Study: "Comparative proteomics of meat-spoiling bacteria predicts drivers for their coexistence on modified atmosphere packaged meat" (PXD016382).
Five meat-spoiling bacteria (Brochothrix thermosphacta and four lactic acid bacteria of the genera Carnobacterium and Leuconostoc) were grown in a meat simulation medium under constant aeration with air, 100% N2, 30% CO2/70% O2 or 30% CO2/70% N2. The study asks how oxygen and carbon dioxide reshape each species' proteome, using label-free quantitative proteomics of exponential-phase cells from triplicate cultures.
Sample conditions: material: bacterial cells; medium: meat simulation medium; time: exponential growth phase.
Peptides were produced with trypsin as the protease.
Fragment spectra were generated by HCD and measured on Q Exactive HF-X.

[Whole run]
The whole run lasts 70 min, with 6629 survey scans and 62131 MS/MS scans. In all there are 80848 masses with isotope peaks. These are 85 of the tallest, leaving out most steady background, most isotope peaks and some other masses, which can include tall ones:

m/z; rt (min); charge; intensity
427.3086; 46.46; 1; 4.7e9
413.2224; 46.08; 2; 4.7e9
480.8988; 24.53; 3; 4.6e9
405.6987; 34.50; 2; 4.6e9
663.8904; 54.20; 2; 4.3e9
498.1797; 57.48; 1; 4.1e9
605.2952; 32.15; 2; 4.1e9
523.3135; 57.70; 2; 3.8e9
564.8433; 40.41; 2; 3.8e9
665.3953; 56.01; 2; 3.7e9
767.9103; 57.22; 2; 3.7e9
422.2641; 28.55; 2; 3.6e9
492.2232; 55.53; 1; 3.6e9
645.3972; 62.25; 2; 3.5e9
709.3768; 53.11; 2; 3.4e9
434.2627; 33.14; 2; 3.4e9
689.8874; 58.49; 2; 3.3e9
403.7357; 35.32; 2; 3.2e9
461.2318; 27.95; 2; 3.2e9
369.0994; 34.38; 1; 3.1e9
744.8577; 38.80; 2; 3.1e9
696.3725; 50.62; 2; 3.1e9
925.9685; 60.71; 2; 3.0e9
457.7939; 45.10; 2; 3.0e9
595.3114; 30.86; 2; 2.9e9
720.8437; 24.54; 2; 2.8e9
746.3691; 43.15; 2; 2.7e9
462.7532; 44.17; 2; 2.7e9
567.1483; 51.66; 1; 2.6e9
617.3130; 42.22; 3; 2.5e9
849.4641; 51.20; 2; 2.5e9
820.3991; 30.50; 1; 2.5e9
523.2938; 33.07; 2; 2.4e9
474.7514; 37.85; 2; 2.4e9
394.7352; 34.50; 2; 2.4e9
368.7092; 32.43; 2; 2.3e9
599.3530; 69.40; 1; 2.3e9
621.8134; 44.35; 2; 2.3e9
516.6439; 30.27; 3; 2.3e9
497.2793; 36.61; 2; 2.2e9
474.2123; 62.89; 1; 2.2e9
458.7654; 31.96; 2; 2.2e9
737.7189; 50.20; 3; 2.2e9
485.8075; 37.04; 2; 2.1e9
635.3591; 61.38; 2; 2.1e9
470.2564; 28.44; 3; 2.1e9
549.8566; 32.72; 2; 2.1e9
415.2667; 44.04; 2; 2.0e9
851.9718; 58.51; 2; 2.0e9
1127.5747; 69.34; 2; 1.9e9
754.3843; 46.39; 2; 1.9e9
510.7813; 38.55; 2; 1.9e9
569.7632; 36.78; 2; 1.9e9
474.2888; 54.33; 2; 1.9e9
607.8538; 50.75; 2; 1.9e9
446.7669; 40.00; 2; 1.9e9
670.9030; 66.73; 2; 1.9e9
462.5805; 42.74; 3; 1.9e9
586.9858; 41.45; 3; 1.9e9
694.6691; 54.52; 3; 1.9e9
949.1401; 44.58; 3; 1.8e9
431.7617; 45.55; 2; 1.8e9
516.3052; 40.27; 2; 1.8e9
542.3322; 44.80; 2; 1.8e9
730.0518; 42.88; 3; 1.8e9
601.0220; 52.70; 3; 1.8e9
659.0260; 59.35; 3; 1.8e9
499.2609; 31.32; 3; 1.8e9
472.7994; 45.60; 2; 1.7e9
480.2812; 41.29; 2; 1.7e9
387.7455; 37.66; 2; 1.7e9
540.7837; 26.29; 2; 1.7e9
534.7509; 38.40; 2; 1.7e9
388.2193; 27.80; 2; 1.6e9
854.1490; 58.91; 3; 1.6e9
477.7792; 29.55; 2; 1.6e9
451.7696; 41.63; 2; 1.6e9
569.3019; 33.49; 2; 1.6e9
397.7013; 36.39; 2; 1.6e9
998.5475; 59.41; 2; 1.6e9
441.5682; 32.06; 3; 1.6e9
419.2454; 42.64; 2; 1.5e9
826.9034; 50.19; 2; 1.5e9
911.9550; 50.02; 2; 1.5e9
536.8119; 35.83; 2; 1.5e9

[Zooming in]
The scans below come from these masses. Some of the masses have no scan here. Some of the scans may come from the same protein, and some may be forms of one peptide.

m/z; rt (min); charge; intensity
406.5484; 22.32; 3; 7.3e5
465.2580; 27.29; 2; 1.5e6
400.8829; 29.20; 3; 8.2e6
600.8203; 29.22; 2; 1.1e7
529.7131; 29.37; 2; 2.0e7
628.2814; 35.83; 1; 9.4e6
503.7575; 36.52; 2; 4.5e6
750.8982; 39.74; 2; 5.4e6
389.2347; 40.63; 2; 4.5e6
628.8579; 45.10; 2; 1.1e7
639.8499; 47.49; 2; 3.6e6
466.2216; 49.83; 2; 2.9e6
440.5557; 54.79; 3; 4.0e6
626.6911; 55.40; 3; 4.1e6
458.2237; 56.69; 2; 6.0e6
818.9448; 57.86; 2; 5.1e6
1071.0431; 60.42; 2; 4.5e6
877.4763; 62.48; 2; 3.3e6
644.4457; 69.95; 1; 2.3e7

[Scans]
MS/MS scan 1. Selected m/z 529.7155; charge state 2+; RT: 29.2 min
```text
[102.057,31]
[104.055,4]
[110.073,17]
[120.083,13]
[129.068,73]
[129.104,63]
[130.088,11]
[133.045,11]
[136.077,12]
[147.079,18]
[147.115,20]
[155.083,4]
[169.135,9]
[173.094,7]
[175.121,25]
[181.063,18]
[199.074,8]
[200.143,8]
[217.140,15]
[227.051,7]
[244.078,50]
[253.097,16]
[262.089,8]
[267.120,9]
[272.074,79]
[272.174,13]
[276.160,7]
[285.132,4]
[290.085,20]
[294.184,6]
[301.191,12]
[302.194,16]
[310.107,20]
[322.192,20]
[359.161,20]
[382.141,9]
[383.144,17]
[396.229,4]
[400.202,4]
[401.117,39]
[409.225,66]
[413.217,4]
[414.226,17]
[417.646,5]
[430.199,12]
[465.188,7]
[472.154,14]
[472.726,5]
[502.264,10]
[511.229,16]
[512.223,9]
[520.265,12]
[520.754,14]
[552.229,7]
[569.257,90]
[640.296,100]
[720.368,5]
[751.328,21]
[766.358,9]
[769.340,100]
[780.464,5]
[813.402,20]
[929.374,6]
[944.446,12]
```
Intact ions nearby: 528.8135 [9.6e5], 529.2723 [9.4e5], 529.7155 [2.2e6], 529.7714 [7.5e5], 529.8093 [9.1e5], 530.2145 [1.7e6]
Ranking:
- EC[Carbamidomethyl]EAC[Carbamidomethyl]SFR, probability 90%
From: Transcriptional repressor NrdR (nrdR, A0AAW9JWU6)
Ion assignments:
640.296,y5
769.340,y6
569.257,y4
272.074,b2-H2O
409.225,y3
401.117,b3-H2O
102.057,a1
175.121,y1
751.328,y6-H2O
290.085,b2
322.192,y2
472.154,b4-H2O
120.083,immonium F
133.045,immonium C(cam)
262.089,a2
465.188,y7++
552.229,y4-NH3
929.374,y7
285.132,y4++

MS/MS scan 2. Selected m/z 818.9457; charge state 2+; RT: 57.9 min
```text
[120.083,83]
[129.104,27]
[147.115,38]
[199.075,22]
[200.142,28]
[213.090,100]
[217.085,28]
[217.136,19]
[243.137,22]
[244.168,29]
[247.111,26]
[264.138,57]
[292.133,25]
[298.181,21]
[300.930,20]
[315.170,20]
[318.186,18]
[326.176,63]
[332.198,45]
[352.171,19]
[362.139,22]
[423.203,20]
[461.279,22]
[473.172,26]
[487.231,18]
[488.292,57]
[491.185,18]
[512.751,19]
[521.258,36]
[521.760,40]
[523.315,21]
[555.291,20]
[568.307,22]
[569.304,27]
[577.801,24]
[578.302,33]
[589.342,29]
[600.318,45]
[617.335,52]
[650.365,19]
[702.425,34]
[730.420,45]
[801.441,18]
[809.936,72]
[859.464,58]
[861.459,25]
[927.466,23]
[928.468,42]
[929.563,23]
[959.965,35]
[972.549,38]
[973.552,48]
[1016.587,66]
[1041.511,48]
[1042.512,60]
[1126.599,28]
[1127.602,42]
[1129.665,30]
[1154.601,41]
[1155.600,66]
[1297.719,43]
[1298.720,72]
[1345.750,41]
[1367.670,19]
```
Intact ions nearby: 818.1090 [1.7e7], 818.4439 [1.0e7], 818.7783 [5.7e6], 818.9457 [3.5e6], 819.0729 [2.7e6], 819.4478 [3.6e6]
Ranking:
- QYSELSNLLQNSLK, probability 99%
From: Uncharacterized protein (RAK27_07715, A0AAW9K102)
Ion assignments:
809.936,precursor-H2O++
1016.587,y9
264.138,a2
1345.750,y12
147.115,y1
702.425,y6
1129.665,y10
589.342,y5
129.104,y1-H2O
292.133,b2
461.279,y4
362.139,b3-NH3
491.185,b4-NH3

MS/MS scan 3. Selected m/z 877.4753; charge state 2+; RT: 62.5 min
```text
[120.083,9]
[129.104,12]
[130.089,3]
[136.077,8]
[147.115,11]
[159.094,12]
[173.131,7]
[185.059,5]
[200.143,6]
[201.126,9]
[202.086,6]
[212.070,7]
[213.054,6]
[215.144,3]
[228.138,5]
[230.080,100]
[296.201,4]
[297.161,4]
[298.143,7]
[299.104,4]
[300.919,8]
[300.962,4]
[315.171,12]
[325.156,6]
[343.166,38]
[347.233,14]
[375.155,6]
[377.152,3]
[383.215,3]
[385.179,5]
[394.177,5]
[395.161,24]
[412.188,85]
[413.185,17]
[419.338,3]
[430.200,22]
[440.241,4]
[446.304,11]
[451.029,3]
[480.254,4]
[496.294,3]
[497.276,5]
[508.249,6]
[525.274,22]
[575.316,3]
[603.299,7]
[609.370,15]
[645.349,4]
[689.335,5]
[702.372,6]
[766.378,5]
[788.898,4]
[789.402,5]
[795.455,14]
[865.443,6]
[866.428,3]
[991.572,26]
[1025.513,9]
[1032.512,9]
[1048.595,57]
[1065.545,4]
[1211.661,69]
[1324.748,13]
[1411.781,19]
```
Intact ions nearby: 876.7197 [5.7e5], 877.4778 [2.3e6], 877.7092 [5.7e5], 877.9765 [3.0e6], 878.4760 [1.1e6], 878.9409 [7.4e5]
Ranking:
- DNLSIYGPVWYVSLK, probability 99%
From: Two-component system regulatory protein YycI (yycI, A0AAW9K238)
Ion assignments:
230.080,b2
412.188,b4-H2O
1211.661,y10
1048.595,y9
343.166,b3
991.572,y8
525.274,b5-H2O
430.200,b4
1411.781,y12
609.370,y5
795.455,y6
347.233,y3
1324.748,y11
315.171,a3
159.094,immonium W
129.104,y1-H2O
446.304,y4
147.115,y1
201.126,LS internal
136.077,immonium Y
173.131,LS-CO internal
212.070,b2-H2O
202.086,a2
200.143,NL-CO internal
325.156,b3-H2O
213.054,b2-NH3
228.138,NL internal
645.349,PVWYV internal
130.089,y1-NH3
383.215,PVW internal
496.294,y8++

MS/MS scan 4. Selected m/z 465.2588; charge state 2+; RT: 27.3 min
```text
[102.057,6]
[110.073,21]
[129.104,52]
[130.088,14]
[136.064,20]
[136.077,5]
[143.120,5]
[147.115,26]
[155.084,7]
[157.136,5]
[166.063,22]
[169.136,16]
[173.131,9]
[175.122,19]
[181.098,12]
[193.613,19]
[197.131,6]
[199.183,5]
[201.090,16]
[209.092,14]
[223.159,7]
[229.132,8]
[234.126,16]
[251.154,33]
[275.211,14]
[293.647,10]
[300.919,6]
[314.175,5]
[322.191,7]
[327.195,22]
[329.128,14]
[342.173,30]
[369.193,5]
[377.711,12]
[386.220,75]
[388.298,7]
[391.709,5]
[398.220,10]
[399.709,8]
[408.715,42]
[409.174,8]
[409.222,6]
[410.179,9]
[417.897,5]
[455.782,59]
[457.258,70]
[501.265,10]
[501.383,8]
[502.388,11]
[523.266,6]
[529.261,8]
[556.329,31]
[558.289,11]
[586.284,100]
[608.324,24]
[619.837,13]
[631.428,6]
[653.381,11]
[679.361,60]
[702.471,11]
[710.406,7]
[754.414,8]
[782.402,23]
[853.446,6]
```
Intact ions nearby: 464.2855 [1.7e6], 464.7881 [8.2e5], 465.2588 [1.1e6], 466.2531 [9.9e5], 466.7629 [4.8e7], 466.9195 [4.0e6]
Ranking:
- IHATGGFAR, probability 70%
From: Gluconokinase (gntK, A0AAW9K2P6), if the peptide is right
Ion assignments:
679.361,y7
408.715,y8++
251.154,b2
608.324,y6
110.073,immonium H
175.122,y1
399.709,y8-H2O++
229.132,y2-NH3
223.159,a2
322.191,b3
369.193,b8-H2O++

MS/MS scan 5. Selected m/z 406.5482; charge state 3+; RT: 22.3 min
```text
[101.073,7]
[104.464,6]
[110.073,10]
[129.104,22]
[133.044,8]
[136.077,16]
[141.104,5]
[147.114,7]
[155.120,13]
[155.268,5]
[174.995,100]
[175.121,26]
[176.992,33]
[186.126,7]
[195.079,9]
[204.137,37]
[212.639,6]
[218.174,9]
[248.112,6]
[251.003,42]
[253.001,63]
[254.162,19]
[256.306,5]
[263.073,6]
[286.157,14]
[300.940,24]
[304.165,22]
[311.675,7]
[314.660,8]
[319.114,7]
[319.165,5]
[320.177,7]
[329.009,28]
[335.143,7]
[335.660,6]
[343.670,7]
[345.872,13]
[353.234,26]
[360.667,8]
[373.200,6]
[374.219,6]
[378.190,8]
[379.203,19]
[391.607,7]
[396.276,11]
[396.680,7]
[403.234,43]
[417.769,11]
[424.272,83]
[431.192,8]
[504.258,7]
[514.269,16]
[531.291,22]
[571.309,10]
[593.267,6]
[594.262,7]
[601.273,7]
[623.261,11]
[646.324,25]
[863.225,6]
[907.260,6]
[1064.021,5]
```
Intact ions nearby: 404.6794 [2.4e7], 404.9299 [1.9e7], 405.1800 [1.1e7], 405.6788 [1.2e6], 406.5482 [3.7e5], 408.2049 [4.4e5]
Ranking:
- RPVAM[Oxidation]DQVER as its M+1 isotope, probability 99%
From: Transcriptional repressor NrdR (nrdR, A0AAW9JWU6)
Ion assignments:
424.272,b4
403.234,y3
175.121,y1
353.234,b3
646.324,y5
304.165,y2
531.291,y4
254.162,b2
514.269,y4-NH3
286.157,b5++
396.276,a4
571.309,b5
314.660,y5-H2O++
343.670,b6++
101.073,immonium Q
212.639,b4++

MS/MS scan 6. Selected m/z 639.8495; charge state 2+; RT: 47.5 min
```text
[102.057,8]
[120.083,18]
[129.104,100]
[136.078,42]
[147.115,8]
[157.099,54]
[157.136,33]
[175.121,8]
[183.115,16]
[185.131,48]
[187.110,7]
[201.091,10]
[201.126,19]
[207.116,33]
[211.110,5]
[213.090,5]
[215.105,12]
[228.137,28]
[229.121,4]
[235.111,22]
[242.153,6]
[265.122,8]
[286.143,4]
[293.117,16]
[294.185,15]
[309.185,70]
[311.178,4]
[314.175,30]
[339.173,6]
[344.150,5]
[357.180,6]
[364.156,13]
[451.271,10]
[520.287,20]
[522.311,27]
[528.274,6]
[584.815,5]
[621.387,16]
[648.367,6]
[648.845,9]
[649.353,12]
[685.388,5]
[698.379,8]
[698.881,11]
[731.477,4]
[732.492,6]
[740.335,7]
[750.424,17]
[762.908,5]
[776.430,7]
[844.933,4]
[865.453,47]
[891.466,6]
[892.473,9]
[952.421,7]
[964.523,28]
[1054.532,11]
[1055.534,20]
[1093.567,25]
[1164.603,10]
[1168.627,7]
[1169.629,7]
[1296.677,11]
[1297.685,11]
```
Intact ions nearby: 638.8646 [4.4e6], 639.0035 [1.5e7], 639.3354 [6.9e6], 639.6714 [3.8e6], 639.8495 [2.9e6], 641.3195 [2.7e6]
Ranking:
- LAEVDEVAYIR as its M+1 isotope, probability 99%
From: Transcriptional repressor NrdR (nrdR, A0AAW9JWU6)
Ion assignments:
185.131,b2
865.453,y7
136.078,immonium Y
157.136,a2
314.175,b3
964.523,y8
522.311,y4
1093.567,y9
750.424,y6
621.387,y5
451.271,y3
1164.603,y10
175.121,y1
102.057,immonium E
528.274,b5
344.150,EVD internal

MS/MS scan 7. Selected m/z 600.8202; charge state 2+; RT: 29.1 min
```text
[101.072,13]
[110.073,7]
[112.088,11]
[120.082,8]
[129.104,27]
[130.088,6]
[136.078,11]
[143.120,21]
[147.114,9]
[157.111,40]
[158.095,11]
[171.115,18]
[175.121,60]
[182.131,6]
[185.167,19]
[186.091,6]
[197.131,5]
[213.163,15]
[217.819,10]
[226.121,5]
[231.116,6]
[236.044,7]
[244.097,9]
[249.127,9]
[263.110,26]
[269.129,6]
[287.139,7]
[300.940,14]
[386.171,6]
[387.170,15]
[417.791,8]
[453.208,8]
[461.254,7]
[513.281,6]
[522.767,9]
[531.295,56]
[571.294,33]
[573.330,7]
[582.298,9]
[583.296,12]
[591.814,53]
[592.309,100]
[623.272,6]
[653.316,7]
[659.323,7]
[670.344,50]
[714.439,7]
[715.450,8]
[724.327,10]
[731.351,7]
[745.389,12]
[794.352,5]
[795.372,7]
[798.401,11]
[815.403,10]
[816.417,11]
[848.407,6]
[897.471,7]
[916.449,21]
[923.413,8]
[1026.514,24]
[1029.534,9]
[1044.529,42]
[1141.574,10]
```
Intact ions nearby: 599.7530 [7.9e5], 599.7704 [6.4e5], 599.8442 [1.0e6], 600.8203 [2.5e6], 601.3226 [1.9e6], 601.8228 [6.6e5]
Ranking:
- RPVAMDQVER, probability 99%
From: Transcriptional repressor NrdR (nrdR, A0AAW9JWU6)
Ion assignments:
592.309,precursor-NH3++
175.121,y1
531.295,y4
591.814,precursor-H2O++
670.344,b6
1044.529,y9
157.111,y1-H2O
1026.514,b9
143.120,VA-CO internal
171.115,VA internal
101.072,immonium Q
158.095,y1-NH3
112.088,immonium R-NH3
798.401,b7
244.097,DQ internal
522.767,y9++
287.139,y2-NH3
653.316,b6-NH3
897.471,b8
513.281,y4-H2O
848.407,y7
197.131,PV internal

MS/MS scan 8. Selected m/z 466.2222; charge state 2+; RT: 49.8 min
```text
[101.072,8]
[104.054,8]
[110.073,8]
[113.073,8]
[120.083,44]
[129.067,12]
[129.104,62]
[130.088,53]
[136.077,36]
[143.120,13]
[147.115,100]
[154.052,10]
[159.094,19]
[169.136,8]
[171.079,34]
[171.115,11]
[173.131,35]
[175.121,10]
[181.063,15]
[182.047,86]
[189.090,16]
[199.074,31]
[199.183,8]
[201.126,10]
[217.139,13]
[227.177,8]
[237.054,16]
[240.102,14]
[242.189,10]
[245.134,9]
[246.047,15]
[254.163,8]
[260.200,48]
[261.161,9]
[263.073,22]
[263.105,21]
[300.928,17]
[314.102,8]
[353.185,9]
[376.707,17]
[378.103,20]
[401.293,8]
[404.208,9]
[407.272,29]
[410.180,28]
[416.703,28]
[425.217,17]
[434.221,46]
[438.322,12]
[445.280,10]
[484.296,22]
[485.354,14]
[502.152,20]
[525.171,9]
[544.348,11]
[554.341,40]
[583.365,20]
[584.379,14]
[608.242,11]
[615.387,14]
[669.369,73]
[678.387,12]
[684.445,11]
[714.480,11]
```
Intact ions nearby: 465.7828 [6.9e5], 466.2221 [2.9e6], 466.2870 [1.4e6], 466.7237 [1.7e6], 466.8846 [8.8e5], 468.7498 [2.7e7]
Ranking:
- DM[Oxidation]DFFLK, probability 99%
From: Transcriptional repressor NrdR (nrdR, A0AAW9JWU6)
Ion assignments:
147.115,y1
669.369,y5
129.104,y1-H2O
130.088,y1-NH3
260.200,y2
434.221,precursor-CH4SO++
120.083,immonium F
554.341,y4
199.074,b2-CH4SO
407.272,y3
410.180,DFF internal
263.073,b2
378.103,b3
608.242,b5-CH4SO
242.189,y2-H2O
525.171,b4
314.102,b3-CH4SO
104.054,immonium M

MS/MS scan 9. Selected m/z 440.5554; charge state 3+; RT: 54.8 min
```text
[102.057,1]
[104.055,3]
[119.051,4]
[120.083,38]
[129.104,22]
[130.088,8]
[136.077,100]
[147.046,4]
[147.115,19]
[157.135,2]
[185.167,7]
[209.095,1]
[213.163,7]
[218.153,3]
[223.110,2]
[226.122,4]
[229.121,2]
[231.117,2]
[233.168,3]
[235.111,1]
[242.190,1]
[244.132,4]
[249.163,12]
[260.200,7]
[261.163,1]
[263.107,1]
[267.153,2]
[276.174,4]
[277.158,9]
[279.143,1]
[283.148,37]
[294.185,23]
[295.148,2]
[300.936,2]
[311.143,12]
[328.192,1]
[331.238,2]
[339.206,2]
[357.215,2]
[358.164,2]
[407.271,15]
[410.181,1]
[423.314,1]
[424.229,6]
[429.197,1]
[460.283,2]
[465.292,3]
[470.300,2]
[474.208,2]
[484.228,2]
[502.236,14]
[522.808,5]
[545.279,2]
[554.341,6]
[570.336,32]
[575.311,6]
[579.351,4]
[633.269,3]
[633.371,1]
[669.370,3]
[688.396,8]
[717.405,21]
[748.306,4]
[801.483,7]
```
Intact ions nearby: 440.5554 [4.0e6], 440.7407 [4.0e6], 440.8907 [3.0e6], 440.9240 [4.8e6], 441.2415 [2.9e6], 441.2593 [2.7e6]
Relative to scan 8, this peptide measures about 388.21 Da heavier. The peaks in common include that scan's y1, y2, y3, y4 and y5.
Ranking:
- EFKDMDFFLK, probability 99%
From: Transcriptional repressor NrdR (nrdR, A0AAW9JWU6)
Ion assignments:
120.083,immonium F
129.104,y1-H2O
147.115,y1
407.271,y3
502.236,b4-H2O
130.088,y1-NH3
260.200,y2
554.341,y4
748.306,b6-H2O
669.370,y5
104.055,immonium M
102.057,a1
242.190,y2-H2O
Likely co-fragmented peptide: YLDKLIDELAK [z=3] - y2 218.153, b2 277.158, y3 331.238, y4 460.283, y5 575.311, b5 633.371, y6 688.396, y7 801.483

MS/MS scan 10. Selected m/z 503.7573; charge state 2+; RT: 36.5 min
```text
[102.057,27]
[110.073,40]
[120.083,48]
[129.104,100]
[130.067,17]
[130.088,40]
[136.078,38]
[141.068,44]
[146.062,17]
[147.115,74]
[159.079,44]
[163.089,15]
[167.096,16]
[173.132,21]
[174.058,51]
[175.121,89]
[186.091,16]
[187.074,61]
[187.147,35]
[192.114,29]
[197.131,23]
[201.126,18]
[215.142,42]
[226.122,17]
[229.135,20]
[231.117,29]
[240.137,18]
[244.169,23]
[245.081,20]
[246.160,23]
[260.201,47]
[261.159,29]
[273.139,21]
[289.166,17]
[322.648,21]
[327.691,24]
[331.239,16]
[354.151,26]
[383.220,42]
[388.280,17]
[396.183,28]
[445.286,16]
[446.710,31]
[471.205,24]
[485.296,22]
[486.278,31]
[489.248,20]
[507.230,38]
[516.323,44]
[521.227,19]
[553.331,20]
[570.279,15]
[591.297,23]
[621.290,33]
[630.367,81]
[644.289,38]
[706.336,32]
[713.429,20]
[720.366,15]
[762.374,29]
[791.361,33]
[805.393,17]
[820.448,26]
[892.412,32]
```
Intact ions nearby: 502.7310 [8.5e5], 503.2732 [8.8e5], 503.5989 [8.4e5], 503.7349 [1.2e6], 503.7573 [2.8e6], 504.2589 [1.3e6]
Ranking:
- ITFHMDGGK as its M+1 isotope, probability 90%
From: Two-component system regulatory protein YycI (yycI, A0AAW9K238)
Ion assignments:
129.104,y1-H2O
147.115,y1
120.083,immonium F
215.142,b2
130.088,y1-NH3
110.073,immonium H
644.289,y6
507.230,y5
187.147,a2
791.361,y7
892.412,y8
446.710,y8++
261.159,y3
396.183,y7++
197.131,b2-H2O
322.648,y6++

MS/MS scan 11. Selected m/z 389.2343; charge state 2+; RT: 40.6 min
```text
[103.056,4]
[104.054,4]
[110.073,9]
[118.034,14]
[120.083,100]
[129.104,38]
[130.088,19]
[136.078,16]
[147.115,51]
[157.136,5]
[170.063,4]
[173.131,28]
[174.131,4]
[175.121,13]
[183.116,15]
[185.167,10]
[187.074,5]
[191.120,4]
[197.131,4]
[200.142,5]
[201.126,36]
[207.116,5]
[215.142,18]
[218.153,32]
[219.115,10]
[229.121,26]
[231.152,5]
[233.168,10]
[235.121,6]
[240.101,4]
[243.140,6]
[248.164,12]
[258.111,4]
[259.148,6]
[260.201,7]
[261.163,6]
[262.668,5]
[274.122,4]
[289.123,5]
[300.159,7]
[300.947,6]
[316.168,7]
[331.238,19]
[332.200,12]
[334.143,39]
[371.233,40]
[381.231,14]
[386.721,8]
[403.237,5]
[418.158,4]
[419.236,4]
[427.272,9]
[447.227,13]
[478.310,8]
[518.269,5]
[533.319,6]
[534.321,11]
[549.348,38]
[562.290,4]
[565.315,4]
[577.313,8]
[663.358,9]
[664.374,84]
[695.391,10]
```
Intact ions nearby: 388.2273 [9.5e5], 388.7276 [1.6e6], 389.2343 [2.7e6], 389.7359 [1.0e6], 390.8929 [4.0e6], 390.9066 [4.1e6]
Ranking:
- IDAFIAK, probability 99%
From: Two-component system regulatory protein YycI (yycI, A0AAW9K238)
Ion assignments:
120.083,immonium F
664.374,y6
147.115,y1
334.143,DAF internal
129.104,y1-H2O
549.348,y5
201.126,a2
218.153,y2
229.121,b2
130.088,y1-NH3
331.238,y3
447.227,b4
332.200,AFI internal
233.168,FI-CO internal
219.115,AF internal
478.310,y4
300.159,b3
261.163,FI internal
403.237,AFIA internal
187.074,DA internal
200.142,y2-H2O
419.236,a4
191.120,AF-CO internal

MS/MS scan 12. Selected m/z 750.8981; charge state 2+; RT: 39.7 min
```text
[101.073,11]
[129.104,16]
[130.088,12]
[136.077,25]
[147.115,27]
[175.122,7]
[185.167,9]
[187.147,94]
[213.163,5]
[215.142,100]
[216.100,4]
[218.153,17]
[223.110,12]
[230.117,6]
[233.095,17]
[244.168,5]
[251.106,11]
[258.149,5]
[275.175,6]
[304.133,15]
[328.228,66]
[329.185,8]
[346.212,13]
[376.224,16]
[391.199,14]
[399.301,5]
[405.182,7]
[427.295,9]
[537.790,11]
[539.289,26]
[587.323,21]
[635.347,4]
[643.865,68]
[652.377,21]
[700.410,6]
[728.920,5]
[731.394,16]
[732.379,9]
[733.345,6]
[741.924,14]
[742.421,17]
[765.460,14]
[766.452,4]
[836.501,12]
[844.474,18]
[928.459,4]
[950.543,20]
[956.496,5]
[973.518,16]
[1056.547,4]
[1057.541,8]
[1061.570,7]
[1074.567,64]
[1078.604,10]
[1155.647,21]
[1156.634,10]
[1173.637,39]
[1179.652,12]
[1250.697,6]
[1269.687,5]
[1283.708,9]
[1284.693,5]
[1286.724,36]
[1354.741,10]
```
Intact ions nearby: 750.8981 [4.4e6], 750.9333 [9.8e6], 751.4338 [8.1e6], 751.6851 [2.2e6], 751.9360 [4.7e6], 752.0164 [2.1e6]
Ranking:
- YSATQNAIIYTQK, probability 99%
From: Two-component system regulatory protein YycI (yycI, A0AAW9K238)
Ion assignments:
147.115,y1
539.289,y4
136.077,immonium Y
652.377,y5
950.543,y8
233.095,b2-H2O
129.104,y1-H2O
376.224,y3
304.133,b3-H2O
765.460,y6
223.110,a2
836.501,y7
1179.652,y10
130.088,y1-NH3
101.073,immonium Q
251.106,b2
1078.604,y9
405.182,b4-H2O
1061.570,y9-NH3
1250.697,y11
275.175,y2
258.149,y2-NH3
635.347,y5-NH3
Likely co-fragmented peptide: TILVTEIRNDQAK [z=2] - b2 215.142, y2 218.153, b3 328.228, y3 346.212, b4 427.295, y6 731.394, y7 844.474, y8 973.518, y9 1074.567, b10 1155.647, y10 1173.637, b11 1283.708, y11 1286.724, b12 1354.741

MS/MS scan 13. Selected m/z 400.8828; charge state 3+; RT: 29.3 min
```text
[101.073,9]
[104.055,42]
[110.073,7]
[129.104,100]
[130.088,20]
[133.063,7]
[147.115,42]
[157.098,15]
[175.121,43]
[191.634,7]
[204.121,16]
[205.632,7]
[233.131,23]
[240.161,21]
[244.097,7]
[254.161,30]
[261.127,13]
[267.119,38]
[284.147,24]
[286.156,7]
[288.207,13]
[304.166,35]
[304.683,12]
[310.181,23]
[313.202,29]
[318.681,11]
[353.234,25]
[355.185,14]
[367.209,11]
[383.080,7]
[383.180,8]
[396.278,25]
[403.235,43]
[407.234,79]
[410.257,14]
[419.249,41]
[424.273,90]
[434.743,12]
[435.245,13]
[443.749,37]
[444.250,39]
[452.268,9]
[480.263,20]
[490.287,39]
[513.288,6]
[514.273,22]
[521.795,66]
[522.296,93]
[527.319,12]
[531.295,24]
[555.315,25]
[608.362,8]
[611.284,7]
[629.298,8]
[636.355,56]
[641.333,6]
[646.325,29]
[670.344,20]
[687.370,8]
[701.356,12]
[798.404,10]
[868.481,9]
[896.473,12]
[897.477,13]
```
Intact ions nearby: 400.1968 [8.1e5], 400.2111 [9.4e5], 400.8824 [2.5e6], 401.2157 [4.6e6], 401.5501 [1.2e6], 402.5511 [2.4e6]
The same neutral mass as scan 7, at another charge and at about the same time. Recurring here: that scan's b6, b7, b8, y1 and y4.
Ranking:
- RPVAMDQVER, probability 99%
From: Transcriptional repressor NrdR (nrdR, A0AAW9JWU6)
Ion assignments:
424.273,b4
403.235,y3
175.121,y1
104.055,immonium M
304.166,y2
646.325,y5
555.315,b5
396.278,a4
353.234,b3
531.295,y4
514.273,y4-NH3
670.344,b6
897.477,b8
527.319,a5
798.404,b7
101.073,immonium Q
629.298,y5-NH3
286.156,y2-H2O
513.288,y4-H2O

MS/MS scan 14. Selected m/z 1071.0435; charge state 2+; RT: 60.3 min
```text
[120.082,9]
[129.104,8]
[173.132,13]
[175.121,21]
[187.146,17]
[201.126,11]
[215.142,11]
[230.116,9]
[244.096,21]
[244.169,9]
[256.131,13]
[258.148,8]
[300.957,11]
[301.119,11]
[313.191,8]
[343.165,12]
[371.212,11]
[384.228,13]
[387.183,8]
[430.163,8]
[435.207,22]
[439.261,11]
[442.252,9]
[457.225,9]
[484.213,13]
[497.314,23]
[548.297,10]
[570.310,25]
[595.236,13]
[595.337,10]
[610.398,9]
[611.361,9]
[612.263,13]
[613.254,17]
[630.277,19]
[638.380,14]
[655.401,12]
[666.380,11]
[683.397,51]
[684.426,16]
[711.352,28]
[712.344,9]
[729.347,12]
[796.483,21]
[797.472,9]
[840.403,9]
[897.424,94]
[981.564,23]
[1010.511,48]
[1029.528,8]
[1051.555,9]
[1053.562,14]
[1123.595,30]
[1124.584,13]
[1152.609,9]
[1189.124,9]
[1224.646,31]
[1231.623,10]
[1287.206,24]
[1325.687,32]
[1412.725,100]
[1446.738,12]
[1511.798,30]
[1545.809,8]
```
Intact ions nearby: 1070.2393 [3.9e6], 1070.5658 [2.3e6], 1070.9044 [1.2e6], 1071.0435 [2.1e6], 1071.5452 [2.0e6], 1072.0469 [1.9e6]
Ranking:
- SLGENEVSTTLIGEYIMER, probability 99%
From: Transcriptional repressor NrdR (nrdR, A0AAW9JWU6)
Ion assignments:
1412.725,y12
897.424,y7
1010.511,y8
1325.687,y11
1224.646,y10
1123.595,y9
1511.798,y13
711.352,y5
435.207,y3
175.121,y1
244.096,EN internal
630.277,b6
187.146,TL-CO internal
613.254,b6-NH3
173.132,a2
484.213,b5-NH3
612.263,b6-H2O
729.347,b7
343.165,NEV internal
201.126,b2
215.142,TL internal
301.119,GEN internal
548.297,y4
840.403,y6
430.163,GENE internal
258.148,b3

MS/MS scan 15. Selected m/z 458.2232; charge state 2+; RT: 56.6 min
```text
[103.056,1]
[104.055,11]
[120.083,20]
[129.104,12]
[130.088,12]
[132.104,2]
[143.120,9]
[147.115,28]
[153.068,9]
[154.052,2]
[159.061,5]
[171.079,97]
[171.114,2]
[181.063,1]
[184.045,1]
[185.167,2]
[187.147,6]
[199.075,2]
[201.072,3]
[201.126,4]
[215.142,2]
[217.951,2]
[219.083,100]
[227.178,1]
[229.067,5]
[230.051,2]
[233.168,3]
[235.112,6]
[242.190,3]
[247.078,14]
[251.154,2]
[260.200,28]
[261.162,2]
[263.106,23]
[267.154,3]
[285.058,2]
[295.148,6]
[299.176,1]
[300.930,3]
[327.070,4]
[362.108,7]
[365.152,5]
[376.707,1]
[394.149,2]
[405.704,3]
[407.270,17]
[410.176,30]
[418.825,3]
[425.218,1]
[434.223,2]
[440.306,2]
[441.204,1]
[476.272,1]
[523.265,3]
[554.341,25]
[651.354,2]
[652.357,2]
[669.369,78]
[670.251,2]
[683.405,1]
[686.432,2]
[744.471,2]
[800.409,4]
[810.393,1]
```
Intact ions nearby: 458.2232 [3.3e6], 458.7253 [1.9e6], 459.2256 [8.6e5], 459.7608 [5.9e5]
Relative to scan 8, the neutral mass is about 16.00 Da lighter. The peaks in common include scan 8's y1, y2, y3, y4 and y5. Moved by the same mass: that scan's b2 to 247.078, b3 to 362.108.
Ranking:
- DMDFFLK, probability 99%
From: Transcriptional repressor NrdR (nrdR, A0AAW9JWU6)
Ion assignments:
219.083,a2
669.369,y5
410.176,DFF internal
260.200,y2
147.115,y1
554.341,y4
263.106,DF internal
120.083,immonium F
407.270,y3
247.078,b2
130.088,y1-NH3
129.104,y1-H2O
104.055,immonium M
362.108,b3
235.112,DF-CO internal
295.148,FF internal
229.067,b2-H2O
800.409,y6
242.190,y2-H2O
233.168,FL-CO internal
523.265,DFFL internal
267.154,FF-CO internal
261.162,FL internal
394.149,MDF internal
651.354,y5-H2O

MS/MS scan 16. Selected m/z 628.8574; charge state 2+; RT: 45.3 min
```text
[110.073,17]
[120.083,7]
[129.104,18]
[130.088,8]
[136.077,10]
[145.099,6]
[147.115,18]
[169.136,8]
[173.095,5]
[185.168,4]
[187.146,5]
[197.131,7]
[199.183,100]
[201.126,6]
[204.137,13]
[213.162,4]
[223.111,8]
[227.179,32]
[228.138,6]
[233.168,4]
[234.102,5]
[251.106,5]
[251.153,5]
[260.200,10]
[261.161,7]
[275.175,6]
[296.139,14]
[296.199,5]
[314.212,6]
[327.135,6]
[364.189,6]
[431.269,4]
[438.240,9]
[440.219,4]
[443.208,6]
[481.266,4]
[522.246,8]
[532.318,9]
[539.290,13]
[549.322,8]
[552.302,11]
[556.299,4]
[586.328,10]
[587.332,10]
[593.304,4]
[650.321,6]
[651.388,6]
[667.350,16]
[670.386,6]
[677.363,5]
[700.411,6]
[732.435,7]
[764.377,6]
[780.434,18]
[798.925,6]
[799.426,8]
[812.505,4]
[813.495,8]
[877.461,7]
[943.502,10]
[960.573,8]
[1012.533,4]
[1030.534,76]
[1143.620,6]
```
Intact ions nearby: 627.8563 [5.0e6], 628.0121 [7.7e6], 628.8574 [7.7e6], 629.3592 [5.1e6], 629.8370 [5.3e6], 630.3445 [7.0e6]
Ranking:
- IISYIQTYAGK, probability 99%
From: Two-component system regulatory protein YycI (yycI, A0AAW9K238)
Ion assignments:
199.183,a2
1030.534,y9
227.179,b2
147.115,y1
129.104,y1-H2O
780.434,y7
667.350,y6
539.290,y5
204.137,y2
136.077,immonium Y
943.502,y8
438.240,y4
223.111,SY-CO internal
130.088,y1-NH3
275.175,y3
1143.620,y10
314.212,b3
201.126,IS internal
650.321,y6-NH3
700.411,b6-H2O
364.189,ISY internal
296.199,b3-H2O
251.106,SY internal
1012.533,y9-H2O

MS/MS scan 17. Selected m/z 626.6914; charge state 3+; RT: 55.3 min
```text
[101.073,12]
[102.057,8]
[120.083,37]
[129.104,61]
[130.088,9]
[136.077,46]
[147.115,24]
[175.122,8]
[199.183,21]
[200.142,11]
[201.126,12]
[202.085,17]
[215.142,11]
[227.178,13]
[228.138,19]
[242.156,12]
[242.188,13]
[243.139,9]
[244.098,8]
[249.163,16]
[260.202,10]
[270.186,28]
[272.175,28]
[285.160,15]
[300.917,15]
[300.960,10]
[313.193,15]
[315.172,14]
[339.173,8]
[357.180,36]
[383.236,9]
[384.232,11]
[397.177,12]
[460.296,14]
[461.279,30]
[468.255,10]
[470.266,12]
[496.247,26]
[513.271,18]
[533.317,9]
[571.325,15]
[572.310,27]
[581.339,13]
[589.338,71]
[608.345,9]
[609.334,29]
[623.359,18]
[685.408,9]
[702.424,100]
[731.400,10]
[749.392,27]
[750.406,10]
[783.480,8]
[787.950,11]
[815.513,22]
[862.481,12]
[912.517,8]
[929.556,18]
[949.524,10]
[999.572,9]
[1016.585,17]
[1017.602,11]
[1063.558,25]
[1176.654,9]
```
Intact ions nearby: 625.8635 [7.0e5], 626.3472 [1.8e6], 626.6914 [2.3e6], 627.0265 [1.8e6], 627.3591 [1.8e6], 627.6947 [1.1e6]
Against scan 2, the neutral mass is about 241.18 Da heavier. The peaks in common include that scan's y1, y4, y5, y6 and y9. Moved by the same mass: that scan's b2 to 533.317 (b4 here).
Ranking:
- LKQYSELSNLLQNSLK, probability 99%
From: Uncharacterized protein (RAK27_07715, A0AAW9K102)
Ion assignments:
702.424,y6
589.338,y5
129.104,y1-H2O
136.077,immonium Y
461.279,y4
749.392,b6
572.310,y5-NH3
1063.558,b9
147.115,y1
815.513,y7
199.183,LL-CO internal
228.138,NL internal
929.556,y8
202.085,SN internal
1016.585,y9
571.325,y5-H2O
315.172,LSN internal
227.178,LL internal
242.188,b2
101.073,immonium Q
201.126,LS internal
242.156,LQ internal
862.481,b7
215.142,EL-CO internal
200.142,NL-CO internal
260.202,y2
130.088,y1-NH3
999.572,y9-NH3
243.139,EL internal
1176.654,b10
533.317,b4
102.057,immonium E

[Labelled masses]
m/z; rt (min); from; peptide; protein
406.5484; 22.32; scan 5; RPVAM[Oxidation]DQVER as its M+1 isotope; nrdR
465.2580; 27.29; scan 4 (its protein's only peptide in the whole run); IHATGGFAR (uncertain); gntK, if the peptide is right (rests on one peptide)
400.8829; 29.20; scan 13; RPVAMDQVER; nrdR
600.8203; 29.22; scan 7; RPVAMDQVER; nrdR
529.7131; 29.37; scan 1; EC[Carbamidomethyl]EAC[Carbamidomethyl]SFR; nrdR
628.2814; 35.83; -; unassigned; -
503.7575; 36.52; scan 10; ITFHMDGGK as its M+1 isotope; yycI
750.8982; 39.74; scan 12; YSATQNAIIYTQK; yycI
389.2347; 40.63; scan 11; IDAFIAK; yycI
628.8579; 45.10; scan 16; IISYIQTYAGK; yycI
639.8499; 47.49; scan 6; LAEVDEVAYIR as its M+1 isotope; nrdR
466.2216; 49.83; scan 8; DM[Oxidation]DFFLK; nrdR
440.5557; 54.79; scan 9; EFKDMDFFLK; nrdR
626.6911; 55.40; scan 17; LKQYSELSNLLQNSLK; Uncharacterized protein (A0AAW9K102)
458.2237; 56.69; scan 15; DMDFFLK; nrdR
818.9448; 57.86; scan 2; QYSELSNLLQNSLK; Uncharacterized protein (A0AAW9K102)
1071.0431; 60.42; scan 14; SLGENEVSTTLIGEYIMER; nrdR
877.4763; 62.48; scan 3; DNLSIYGPVWYVSLK; yycI
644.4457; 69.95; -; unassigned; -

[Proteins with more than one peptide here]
- Scans 1, 5, 6, 7, 8, 9, 13, 14 and 15: 6 peptides of Transcriptional repressor NrdR (nrdR, A0AAW9JWU6). These scans cover residues 30-37, 77-86, 97-126 and 133-142 of its 152 residues.
- Scans 2 and 17: 2 peptides of Uncharacterized protein (RAK27_07715, A0AAW9K102). These scans cover residues 84-99 of its 99 residues.
- Scans 3, 10, 11, 12 and 16: 5 peptides of Two-component system regulatory protein YycI (yycI, A0AAW9K238). These scans cover residues 128-134, 148-160, 173-192 and 241-255 of its 300 residues.